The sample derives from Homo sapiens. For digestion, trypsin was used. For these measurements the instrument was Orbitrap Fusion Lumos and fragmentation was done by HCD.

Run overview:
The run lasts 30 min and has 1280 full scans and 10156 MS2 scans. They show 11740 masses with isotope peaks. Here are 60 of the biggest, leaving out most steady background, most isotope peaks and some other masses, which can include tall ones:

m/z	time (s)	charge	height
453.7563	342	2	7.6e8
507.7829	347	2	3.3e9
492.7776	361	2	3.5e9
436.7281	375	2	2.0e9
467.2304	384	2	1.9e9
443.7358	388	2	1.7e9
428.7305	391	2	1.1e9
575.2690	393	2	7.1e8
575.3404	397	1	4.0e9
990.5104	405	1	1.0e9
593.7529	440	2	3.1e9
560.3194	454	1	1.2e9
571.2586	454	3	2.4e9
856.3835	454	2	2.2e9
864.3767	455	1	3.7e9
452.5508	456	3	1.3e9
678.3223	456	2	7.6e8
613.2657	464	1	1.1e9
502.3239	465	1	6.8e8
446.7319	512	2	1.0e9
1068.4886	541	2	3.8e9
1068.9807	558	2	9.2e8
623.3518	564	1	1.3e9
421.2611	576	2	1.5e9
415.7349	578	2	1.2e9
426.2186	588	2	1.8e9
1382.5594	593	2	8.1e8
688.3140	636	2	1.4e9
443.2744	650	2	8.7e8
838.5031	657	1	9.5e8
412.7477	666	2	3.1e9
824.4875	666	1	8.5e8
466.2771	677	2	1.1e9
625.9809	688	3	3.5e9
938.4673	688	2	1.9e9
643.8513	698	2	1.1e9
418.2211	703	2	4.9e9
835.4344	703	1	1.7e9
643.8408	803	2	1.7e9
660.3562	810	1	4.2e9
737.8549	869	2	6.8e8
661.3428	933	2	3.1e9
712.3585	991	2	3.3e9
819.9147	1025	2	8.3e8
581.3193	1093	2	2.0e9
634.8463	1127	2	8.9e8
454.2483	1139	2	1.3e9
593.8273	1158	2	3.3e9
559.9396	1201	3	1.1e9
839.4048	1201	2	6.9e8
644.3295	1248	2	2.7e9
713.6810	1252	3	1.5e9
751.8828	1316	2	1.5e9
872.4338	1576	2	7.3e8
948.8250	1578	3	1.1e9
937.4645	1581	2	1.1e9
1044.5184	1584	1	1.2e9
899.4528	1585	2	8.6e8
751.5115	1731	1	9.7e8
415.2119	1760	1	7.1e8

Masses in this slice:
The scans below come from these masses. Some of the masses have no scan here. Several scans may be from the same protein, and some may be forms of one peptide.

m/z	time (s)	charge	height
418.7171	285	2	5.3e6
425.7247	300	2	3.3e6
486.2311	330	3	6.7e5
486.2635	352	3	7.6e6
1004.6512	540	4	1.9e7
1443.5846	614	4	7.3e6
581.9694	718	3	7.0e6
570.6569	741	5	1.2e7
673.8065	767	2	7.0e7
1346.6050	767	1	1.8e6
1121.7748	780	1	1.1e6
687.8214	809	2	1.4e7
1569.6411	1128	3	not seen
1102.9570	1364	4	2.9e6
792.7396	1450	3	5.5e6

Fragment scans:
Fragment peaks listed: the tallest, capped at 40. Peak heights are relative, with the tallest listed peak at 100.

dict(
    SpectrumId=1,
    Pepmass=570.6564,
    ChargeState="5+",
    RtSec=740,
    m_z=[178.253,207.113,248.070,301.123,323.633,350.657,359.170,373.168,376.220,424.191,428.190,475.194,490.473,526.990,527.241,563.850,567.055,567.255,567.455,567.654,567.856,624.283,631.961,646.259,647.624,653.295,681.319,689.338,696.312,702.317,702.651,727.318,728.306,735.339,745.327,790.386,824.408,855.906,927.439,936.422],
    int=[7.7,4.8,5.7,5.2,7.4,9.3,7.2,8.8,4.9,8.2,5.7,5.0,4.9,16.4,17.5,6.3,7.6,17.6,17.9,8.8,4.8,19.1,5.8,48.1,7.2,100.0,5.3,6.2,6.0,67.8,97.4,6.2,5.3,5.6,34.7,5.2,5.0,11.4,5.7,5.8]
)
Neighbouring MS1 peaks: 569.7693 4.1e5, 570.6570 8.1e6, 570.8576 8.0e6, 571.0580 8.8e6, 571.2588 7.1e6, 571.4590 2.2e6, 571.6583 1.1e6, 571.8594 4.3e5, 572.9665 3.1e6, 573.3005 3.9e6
ID: W[Dioxidation]QQGNVFSC[Carbamidomethyl]SVM[Oxidation]HEALHNHYTQK
Confidence: outside chance, 35%
Other candidates: other - favoured, 65%
Peaks accounted for: 248.070 [int. SC[Carbamidomethyl]]; 376.220 [y3]; 428.190 [int. QQGN]; 475.194 [b3]; 567.055 [precursor-H2O^5]; 567.255 [precursor-NH3^5]; 567.455 [precursor-NH3^5 isotope]; 567.654 [precursor-NH3^5 2nd isotope]; 567.856 [precursor-NH3^5 3rd isotope]; 624.283 [y15+++]; 646.259 [b5]; 653.295 [y16+++]; 689.338 [y11++]; 702.317 [y17+++]; 702.651 [y17+++ isotope]; 727.318 [b6-H2O]; 728.306 [b6-NH3]; 735.339 [y18+++]; 745.327 [b6]; 790.386 [y6]; 855.906 [y14++]; 927.439 [y7]

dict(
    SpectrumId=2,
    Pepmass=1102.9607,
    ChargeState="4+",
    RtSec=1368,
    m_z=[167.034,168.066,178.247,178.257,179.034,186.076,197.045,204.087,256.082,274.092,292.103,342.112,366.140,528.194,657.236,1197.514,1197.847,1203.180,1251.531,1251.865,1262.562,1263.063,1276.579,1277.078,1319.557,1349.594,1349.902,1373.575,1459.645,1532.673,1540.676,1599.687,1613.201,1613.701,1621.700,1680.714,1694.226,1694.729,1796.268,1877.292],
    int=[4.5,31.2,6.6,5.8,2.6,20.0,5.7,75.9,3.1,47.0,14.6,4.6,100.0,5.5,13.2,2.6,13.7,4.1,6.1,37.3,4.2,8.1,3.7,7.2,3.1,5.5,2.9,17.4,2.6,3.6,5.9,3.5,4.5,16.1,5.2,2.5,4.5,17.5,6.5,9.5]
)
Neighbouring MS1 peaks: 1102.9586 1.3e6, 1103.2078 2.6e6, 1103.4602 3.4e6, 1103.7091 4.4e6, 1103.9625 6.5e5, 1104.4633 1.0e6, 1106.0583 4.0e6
ID: no reliable match

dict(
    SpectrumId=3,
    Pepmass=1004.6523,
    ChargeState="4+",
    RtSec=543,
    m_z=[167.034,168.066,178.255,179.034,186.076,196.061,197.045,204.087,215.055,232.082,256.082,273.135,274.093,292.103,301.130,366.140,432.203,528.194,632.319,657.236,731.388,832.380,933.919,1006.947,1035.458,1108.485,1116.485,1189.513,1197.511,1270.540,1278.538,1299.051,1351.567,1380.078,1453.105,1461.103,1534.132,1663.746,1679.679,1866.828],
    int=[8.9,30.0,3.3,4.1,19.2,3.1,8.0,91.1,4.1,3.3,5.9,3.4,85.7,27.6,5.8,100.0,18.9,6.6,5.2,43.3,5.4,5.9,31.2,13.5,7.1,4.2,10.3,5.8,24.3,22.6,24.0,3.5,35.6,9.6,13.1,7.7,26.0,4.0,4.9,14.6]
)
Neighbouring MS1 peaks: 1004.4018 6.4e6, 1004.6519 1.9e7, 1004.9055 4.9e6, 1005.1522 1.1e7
ID: HYTN[Glycan:HexNAc4Hex5Fuc1NeuAc2]SSQDVTVPC[Carbamidomethyl]R with an M+1 precursor
Confidence: probable, 90%
Peaks accounted for: 168.066 [HexNAc-2H2O oxonium]; 186.076 [HexNAc-H2O oxonium]; 204.087 [HexNAc oxonium]; 273.135 [a2]; 274.093 [NeuAc-H2O oxonium]; 292.103 [NeuAc oxonium]; 301.130 [b2]; 366.140 [HexHexNAc oxonium]; 432.203 [y3]; 528.194 [Hex2HexNAc oxonium]; 632.319 [y5]; 657.236 [HexHexNAcNeuAc oxonium]; 731.388 [y6]; 832.380 [Y0++]; 933.919 [Y1++]; 1006.947 [Y1+Fuc++]; 1035.458 [Y2++]; 1108.485 [Y2+Fuc++]; 1116.485 [Y3++]; 1197.511 [Y4++]; 1278.538 [Y5++]; 1663.746 [Y0]; 1866.828 [Y1]

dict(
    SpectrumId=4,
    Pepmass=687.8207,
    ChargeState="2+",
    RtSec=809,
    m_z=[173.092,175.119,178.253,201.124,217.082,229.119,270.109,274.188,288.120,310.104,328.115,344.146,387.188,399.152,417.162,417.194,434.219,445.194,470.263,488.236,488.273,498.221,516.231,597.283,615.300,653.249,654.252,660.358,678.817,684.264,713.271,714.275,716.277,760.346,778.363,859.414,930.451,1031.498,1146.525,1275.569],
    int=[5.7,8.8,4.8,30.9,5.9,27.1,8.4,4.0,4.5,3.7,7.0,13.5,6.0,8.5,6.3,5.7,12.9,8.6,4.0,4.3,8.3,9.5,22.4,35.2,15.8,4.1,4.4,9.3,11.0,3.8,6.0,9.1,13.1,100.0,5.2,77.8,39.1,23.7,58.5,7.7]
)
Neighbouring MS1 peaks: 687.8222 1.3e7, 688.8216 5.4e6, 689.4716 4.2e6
ID: none found

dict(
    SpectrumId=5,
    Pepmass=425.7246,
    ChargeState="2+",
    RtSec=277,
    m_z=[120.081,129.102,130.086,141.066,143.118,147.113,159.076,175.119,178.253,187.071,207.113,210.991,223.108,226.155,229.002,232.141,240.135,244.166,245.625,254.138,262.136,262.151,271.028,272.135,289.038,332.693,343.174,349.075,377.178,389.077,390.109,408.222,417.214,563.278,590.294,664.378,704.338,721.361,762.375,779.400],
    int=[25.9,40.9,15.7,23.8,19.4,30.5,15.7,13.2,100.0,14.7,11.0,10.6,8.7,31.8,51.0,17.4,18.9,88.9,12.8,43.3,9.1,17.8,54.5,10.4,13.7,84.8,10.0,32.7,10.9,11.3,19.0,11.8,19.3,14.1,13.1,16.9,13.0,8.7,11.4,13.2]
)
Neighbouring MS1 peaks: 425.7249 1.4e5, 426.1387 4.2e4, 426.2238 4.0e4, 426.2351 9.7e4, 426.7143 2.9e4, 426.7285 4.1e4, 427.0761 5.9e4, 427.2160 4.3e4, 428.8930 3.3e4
ID: ADNK[Methyl]FNK
Confidence: probable, 90%
Peaks accounted for: 120.081 [F immonium]; 129.102 [y1-H2O]; 130.086 [y1-NH3]; 147.113 [y1]; 159.076 [a2]; 187.071 [b2]; 332.693 [y5++]; 408.222 [y3]; 417.214 [precursor-NH3++]; 590.294 [b5]; 664.378 [y5]; 704.338 [b6]; 762.375 [y6-NH3]; 779.400 [y6]

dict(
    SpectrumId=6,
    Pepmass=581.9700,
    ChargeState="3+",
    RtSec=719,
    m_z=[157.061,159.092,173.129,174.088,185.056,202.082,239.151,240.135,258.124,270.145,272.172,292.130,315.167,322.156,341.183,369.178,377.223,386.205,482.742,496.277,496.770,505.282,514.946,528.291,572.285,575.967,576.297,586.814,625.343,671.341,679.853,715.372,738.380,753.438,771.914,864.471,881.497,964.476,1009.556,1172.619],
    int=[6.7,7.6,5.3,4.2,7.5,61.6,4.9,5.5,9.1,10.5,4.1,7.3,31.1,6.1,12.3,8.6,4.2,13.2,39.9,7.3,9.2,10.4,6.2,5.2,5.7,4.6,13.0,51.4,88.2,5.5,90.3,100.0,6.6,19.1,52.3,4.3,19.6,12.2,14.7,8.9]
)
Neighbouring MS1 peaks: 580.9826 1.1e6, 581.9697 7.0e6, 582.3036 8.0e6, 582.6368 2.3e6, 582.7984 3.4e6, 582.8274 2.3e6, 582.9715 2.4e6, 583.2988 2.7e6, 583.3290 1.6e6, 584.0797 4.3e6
ID: SNLAWYQQKPGQAPR
Confidence: secure, 99%
Peaks accounted for: 159.092 [W immonium]; 174.088 [a2]; 185.056 [b2-NH3]; 202.082 [b2]; 258.124 [int. AW]; 272.172 [y2]; 292.130 [int. YQ]; 315.167 [b3]; 369.178 [b4-NH3]; 377.223 [y7++]; 386.205 [b4]; 496.770 [y9-NH3++]; 505.282 [y9++]; 514.946 [y13+++]; 528.291 [y5]; 572.285 [b5]; 575.967 [precursor-H2O+++]; 576.297 [precursor-NH3+++]; 586.814 [y10++]; 625.343 [y6]; 671.341 [y11-NH3++]; 679.853 [y11++]; 715.372 [y12++]; 753.438 [y7]; 771.914 [y13++]; 864.471 [y8-NH3]; 881.497 [y8]; 1009.556 [y9]; 1172.619 [y10]

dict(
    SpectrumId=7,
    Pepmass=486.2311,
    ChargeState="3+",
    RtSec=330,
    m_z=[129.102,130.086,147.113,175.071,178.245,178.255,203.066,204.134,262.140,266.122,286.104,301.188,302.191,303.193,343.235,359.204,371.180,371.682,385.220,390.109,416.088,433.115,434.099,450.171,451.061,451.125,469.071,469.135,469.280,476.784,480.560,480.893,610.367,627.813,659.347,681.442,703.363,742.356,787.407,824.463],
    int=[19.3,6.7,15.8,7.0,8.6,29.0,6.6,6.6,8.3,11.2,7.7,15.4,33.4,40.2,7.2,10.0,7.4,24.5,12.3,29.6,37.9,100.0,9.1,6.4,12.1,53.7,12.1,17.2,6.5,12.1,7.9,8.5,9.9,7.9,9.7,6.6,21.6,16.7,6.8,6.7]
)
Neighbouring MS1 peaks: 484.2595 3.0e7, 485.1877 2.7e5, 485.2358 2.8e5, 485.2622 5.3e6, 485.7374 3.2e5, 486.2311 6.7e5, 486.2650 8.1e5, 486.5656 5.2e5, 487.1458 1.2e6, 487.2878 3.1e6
ID: SDSDKHQGSGVPSR
Confidence: favoured, 80%
Other candidates: other - outside chance, 20%
Peaks accounted for: 175.071 [a2]; 203.066 [b2]; 359.204 [y3]; 480.560 [precursor-NH3+++]; 480.893 [precursor-NH3+++ isotope]; 627.813 [y12++]; 659.347 [y7]; 787.407 [y8]

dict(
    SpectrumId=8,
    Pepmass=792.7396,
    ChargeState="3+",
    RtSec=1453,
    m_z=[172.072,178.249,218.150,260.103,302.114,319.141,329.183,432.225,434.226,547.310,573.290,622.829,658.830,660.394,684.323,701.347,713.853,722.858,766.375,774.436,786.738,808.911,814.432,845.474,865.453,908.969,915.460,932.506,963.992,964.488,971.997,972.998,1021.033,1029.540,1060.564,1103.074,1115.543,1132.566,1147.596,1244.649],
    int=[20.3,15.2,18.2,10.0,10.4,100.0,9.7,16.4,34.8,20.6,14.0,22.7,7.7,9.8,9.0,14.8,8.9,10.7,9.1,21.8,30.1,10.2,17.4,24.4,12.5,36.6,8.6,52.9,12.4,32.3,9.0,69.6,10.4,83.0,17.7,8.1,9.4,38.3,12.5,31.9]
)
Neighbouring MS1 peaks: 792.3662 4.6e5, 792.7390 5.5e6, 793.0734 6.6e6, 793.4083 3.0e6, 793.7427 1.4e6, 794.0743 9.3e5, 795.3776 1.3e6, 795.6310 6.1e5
ID: NGFIQSLKDD[Methyl]PSQSTNVLGE[Methyl]AK
Confidence: outside chance, 35%
Other candidates: NGFIQSLKD[Methyl]DPSQSTNVLGE[Methyl]AK - outside chance, 35%; NGFIQSLK[Methyl]DDPSQSTNVLGE[Methyl]AK - outside chance, 15%
Too few site-determining ions to place the modification firmly.
Fragments explained for the leading candidate: 172.072 [b2]; 218.150 [y2]; 302.114 [b3-NH3]; 319.141 [b3]; 329.183 [int. IQS]; 432.225 [b4]; 622.829 [y12++]; 658.830 [b12++]; 713.853 [b13-H2O++]; 722.858 [b13++]; 766.375 [b14++]; 786.738 [precursor-H2O+++]; 808.911 [y15++]; 845.474 [y8]; 865.453 [y16++]; 908.969 [y17++]; 932.506 [y9]; 963.992 [y18-H2O++]; 964.488 [y18-NH3++]; 972.998 [y18++]; 1021.033 [y19-NH3++]; 1029.540 [y19++]; 1060.564 [y10]; 1103.074 [y20++]; 1132.566 [b10]; 1147.596 [y11]; 1244.649 [y12]

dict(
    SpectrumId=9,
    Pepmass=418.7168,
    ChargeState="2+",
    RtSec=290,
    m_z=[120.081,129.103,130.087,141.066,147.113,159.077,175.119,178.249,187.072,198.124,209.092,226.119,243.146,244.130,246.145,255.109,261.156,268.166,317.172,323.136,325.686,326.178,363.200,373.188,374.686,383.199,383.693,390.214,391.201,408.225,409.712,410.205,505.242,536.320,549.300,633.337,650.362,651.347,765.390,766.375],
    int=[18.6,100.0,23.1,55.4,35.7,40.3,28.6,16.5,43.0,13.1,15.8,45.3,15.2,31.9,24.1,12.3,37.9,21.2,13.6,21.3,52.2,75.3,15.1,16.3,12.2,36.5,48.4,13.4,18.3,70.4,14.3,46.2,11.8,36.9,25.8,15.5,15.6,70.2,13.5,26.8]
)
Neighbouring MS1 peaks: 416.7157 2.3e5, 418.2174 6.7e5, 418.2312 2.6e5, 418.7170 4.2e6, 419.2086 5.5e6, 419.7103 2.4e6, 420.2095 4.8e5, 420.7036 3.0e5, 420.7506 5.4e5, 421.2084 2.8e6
Compared with scan 5, the neutral mass is about 14.02 Da lighter. Recurring here: scan 5's b2, y1 and y3. Moved by the same mass, divided by the ion's charge: that scan's y5 to 650.362, y5++ to 325.686, y6 to 765.390.
ID: ADNKFNK
Confidence: secure, 99%
Peaks accounted for: 120.081 [F immonium]; 129.103 [y1-H2O]; 130.087 [y1-NH3]; 147.113 [y1]; 159.077 [a2]; 187.072 [b2]; 243.146 [y2-H2O]; 244.130 [y2-NH3]; 261.156 [y2]; 317.172 [y5-NH3++]; 325.686 [y5++]; 374.686 [y6-NH3++]; 383.199 [y6++]; 390.214 [y3-H2O]; 391.201 [y3-NH3]; 408.225 [y3]; 409.712 [precursor-H2O++]; 410.205 [precursor-NH3++]; 505.242 [int. DNKF]; 536.320 [y4]; 633.337 [y5-NH3]; 650.362 [y5]; 765.390 [y6]

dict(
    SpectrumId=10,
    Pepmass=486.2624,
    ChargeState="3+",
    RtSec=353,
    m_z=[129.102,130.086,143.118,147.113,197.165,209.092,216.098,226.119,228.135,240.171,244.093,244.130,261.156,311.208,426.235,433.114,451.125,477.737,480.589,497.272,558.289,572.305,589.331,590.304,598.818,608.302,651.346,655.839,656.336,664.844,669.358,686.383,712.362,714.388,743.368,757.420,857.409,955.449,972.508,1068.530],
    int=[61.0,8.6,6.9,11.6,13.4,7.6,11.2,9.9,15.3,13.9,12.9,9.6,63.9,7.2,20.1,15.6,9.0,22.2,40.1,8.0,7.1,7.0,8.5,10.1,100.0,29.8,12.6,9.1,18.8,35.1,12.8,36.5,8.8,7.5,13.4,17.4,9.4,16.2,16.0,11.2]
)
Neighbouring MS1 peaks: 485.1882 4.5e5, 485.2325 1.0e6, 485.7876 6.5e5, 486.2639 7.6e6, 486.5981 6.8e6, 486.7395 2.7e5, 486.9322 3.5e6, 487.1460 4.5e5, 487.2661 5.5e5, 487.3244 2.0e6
ID: KLNESQAPKAD[Methyl]NK
Confidence: favoured, 65%
Other candidates: KLNESQAPK[Methyl]ADNK - outside chance, 25%
Too few site-determining ions to place the modification firmly.
Fragments explained for the leading candidate: 129.102 [y1-H2O]; 130.086 [y1-NH3]; 147.113 [y1]; 216.098 [int. SQ]; 228.135 [int. LN]; 244.093 [int. NE]; 244.130 [y2-NH3]; 261.156 [y2]; 426.235 [int. PKAD[Methyl]]; 480.589 [precursor-NH3+++]; 572.305 [b5]; 589.331 [y5]; 590.304 [b11-NH3++]; 598.818 [b11++]; 608.302 [y11++]; 655.839 [b12++]; 656.336 [y12-NH3++]; 664.844 [y12++]; 669.358 [y6-NH3]; 686.383 [y6]; 757.420 [y7]; 972.508 [y9]

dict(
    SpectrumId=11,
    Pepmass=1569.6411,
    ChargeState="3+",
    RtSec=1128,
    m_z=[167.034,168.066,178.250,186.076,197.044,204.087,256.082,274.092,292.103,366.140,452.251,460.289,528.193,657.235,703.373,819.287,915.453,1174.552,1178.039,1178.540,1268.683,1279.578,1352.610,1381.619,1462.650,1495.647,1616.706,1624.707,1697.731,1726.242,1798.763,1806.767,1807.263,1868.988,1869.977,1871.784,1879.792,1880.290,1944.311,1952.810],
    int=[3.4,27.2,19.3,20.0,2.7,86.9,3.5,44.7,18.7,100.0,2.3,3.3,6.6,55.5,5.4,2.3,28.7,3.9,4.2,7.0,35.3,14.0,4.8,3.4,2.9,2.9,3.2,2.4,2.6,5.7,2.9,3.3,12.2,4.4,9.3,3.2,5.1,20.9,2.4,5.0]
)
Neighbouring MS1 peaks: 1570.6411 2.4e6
ID: GLTFQQN[Glycan:HexNAc4Hex5Fuc1NeuAc2]ASSM[Oxidation]C[Carbamidomethyl]VPDQDTAIR with an M+1 precursor
Confidence: probable, 90%
Peaks accounted for: 168.066 [HexNAc-2H2O oxonium]; 186.076 [HexNAc-H2O oxonium]; 204.087 [HexNAc oxonium]; 274.092 [NeuAc-H2O oxonium]; 292.103 [NeuAc oxonium]; 366.140 [HexHexNAc oxonium]; 460.289 [y4]; 528.193 [Hex2HexNAc oxonium]; 657.235 [HexHexNAcNeuAc oxonium]; 703.373 [y6]; 915.453 [y8]; 1174.552 [y10]; 1178.039 [Y0++]; 1178.540 [Y0++ isotope]; 1279.578 [Y1++]; 1352.610 [Y1+Fuc++]; 1495.647 [y13]

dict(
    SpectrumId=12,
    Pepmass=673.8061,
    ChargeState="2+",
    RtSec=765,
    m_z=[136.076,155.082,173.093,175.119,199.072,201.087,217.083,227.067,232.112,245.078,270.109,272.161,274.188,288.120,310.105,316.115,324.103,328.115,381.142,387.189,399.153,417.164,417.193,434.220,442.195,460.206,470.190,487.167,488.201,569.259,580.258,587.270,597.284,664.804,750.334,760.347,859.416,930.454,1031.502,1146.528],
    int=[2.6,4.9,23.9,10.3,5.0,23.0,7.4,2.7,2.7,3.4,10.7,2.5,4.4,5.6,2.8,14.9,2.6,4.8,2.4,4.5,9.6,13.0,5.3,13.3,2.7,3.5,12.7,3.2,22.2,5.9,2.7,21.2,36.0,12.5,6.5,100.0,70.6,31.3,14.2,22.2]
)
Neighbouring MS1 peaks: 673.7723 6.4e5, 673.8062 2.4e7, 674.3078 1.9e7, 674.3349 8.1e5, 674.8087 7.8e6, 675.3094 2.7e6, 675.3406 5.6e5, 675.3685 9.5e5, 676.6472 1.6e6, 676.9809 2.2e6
ID: AEDTAVYYC[Carbamidomethyl]VR
Confidence: secure, 99%
Peaks accounted for: 136.076 [Y immonium]; 173.093 [a2]; 175.119 [y1]; 199.072 [int. DT-H2O]; 201.087 [b2]; 217.083 [int. DT]; 227.067 [int. ED-H2O]; 245.078 [int. ED]; 272.161 [int. TAV]; 274.188 [y2]; 288.120 [a3]; 316.115 [b3]; 324.103 [int. YC[Carbamidomethyl]]; 387.189 [int. DTAV]; 399.153 [b4-H2O]; 417.164 [b4]; 417.193 [y3-NH3]; 434.220 [y3]; 460.206 [a5]; 470.190 [b5-H2O]; 487.167 [int. YYC[Carbamidomethyl]]; 488.201 [b5]; 569.259 [b6-H2O]; 580.258 [y4-NH3]; 587.270 [b6]; 597.284 [y4]; 664.804 [precursor-H2O++]; 750.334 [b7]; 760.347 [y5]; 859.416 [y6]; 930.454 [y7]; 1031.502 [y8]; 1146.528 [y9]

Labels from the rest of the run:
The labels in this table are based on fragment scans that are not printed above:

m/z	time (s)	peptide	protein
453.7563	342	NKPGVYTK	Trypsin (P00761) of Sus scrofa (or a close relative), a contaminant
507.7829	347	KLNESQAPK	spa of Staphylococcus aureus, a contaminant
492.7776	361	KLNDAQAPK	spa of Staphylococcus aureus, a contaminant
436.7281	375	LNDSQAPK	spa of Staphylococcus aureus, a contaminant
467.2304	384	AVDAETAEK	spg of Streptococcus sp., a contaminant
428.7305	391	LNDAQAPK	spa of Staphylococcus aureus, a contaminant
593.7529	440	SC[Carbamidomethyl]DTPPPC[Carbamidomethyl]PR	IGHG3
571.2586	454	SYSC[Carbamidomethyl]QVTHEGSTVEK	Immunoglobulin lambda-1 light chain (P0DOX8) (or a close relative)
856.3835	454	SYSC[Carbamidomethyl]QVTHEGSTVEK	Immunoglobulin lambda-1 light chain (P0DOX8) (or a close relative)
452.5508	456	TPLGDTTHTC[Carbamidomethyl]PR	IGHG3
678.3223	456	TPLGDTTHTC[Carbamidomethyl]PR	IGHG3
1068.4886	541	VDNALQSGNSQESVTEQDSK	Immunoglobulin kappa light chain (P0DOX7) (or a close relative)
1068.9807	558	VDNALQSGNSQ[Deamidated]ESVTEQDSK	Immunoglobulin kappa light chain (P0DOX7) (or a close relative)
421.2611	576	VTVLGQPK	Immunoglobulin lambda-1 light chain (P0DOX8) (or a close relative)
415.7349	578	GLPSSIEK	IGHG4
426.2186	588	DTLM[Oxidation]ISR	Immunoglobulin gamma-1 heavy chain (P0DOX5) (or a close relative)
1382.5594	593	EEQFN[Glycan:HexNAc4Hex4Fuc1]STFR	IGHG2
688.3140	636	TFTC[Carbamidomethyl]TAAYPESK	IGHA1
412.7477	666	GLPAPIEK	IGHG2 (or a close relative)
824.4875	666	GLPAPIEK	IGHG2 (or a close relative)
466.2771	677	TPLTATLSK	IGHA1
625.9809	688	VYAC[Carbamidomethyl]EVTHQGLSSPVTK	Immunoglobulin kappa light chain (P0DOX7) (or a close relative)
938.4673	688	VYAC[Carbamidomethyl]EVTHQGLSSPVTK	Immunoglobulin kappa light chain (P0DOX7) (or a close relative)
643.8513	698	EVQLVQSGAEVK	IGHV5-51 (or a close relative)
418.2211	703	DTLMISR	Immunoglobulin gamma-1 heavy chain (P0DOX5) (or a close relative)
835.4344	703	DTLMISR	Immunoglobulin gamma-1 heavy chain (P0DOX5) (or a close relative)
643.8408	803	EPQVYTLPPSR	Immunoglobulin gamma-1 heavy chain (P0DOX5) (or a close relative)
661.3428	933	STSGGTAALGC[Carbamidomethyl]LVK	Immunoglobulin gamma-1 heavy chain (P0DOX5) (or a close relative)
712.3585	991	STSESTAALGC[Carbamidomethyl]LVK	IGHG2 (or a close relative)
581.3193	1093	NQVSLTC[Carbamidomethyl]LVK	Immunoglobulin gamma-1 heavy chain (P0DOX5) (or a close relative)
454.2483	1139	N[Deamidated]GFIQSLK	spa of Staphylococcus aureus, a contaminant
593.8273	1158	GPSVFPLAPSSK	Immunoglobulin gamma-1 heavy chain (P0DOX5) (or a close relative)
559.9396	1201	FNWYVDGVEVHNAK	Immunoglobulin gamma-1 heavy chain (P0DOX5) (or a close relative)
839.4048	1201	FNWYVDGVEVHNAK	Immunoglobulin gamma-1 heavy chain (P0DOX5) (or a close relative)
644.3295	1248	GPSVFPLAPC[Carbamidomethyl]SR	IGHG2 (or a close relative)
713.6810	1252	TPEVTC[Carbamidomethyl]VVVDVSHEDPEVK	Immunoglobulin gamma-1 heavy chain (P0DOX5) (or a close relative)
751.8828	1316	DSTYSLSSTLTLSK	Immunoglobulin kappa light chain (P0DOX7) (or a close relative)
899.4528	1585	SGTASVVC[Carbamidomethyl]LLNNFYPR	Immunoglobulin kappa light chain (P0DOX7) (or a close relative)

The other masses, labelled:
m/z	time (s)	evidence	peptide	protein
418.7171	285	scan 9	ADNKFNK	spa of Staphylococcus aureus, a contaminant
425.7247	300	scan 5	ADNK[Methyl]FNK	spa of Staphylococcus aureus, a contaminant
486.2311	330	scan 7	SDSDKHQGSGVPSR (uncertain)	IGLV5-48, if the peptide is right
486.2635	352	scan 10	KLNESQAPKAD[Methyl]NK (site uncertain)	spa of Staphylococcus aureus, a contaminant
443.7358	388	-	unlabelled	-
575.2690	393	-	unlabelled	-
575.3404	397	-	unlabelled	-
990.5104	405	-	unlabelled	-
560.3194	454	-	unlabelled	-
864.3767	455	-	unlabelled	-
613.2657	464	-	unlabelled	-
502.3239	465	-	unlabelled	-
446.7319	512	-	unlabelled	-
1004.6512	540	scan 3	HYTN[Glycan:HexNAc4Hex5Fuc1NeuAc2]SSQDVTVPC[Carbamidomethyl]R with an M+1 precursor	Immunoglobulin alpha-2 heavy chain (P0DOX2) (or a close relative)
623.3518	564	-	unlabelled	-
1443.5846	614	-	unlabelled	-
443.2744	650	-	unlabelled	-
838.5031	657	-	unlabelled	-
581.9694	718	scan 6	SNLAWYQQKPGQAPR	IGKV3D-15 (or a close relative)
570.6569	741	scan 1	W[Dioxidation]QQGNVFSC[Carbamidomethyl]SVM[Oxidation]HEALHNHYTQK (only a guess)	Immunoglobulin gamma-1 heavy chain (P0DOX5) (or a close relative), if the peptide is right
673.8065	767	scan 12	AEDTAVYYC[Carbamidomethyl]VR	IGHV3-35
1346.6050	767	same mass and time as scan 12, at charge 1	AEDTAVYYC[Carbamidomethyl]VR	IGHV3-35
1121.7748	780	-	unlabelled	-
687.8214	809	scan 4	unlabelled	-
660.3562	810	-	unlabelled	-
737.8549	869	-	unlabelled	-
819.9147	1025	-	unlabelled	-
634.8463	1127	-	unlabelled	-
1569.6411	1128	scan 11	GLTFQQN[Glycan:HexNAc4Hex5Fuc1NeuAc2]ASSM[Oxidation]C[Carbamidomethyl]VPDQDTAIR with an M+1 precursor	IGHM (or a close relative)
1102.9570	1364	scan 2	unlabelled	-
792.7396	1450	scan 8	NGFIQSLKDD[Methyl]PSQSTNVLGE[Methyl]AK (site uncertain)	spa of Staphylococcus aureus, a contaminant
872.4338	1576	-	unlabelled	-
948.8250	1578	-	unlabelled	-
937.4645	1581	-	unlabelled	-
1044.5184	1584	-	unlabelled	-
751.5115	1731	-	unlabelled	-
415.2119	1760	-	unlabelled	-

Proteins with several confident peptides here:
- Scans 5, 8, 9 and 10: 3 peptides of Immunoglobulin G-binding protein A (spa, P38507, Staphylococcus aureus), a common contaminant. These scans cover residues 123-144 and 203-218 of its 508 residues.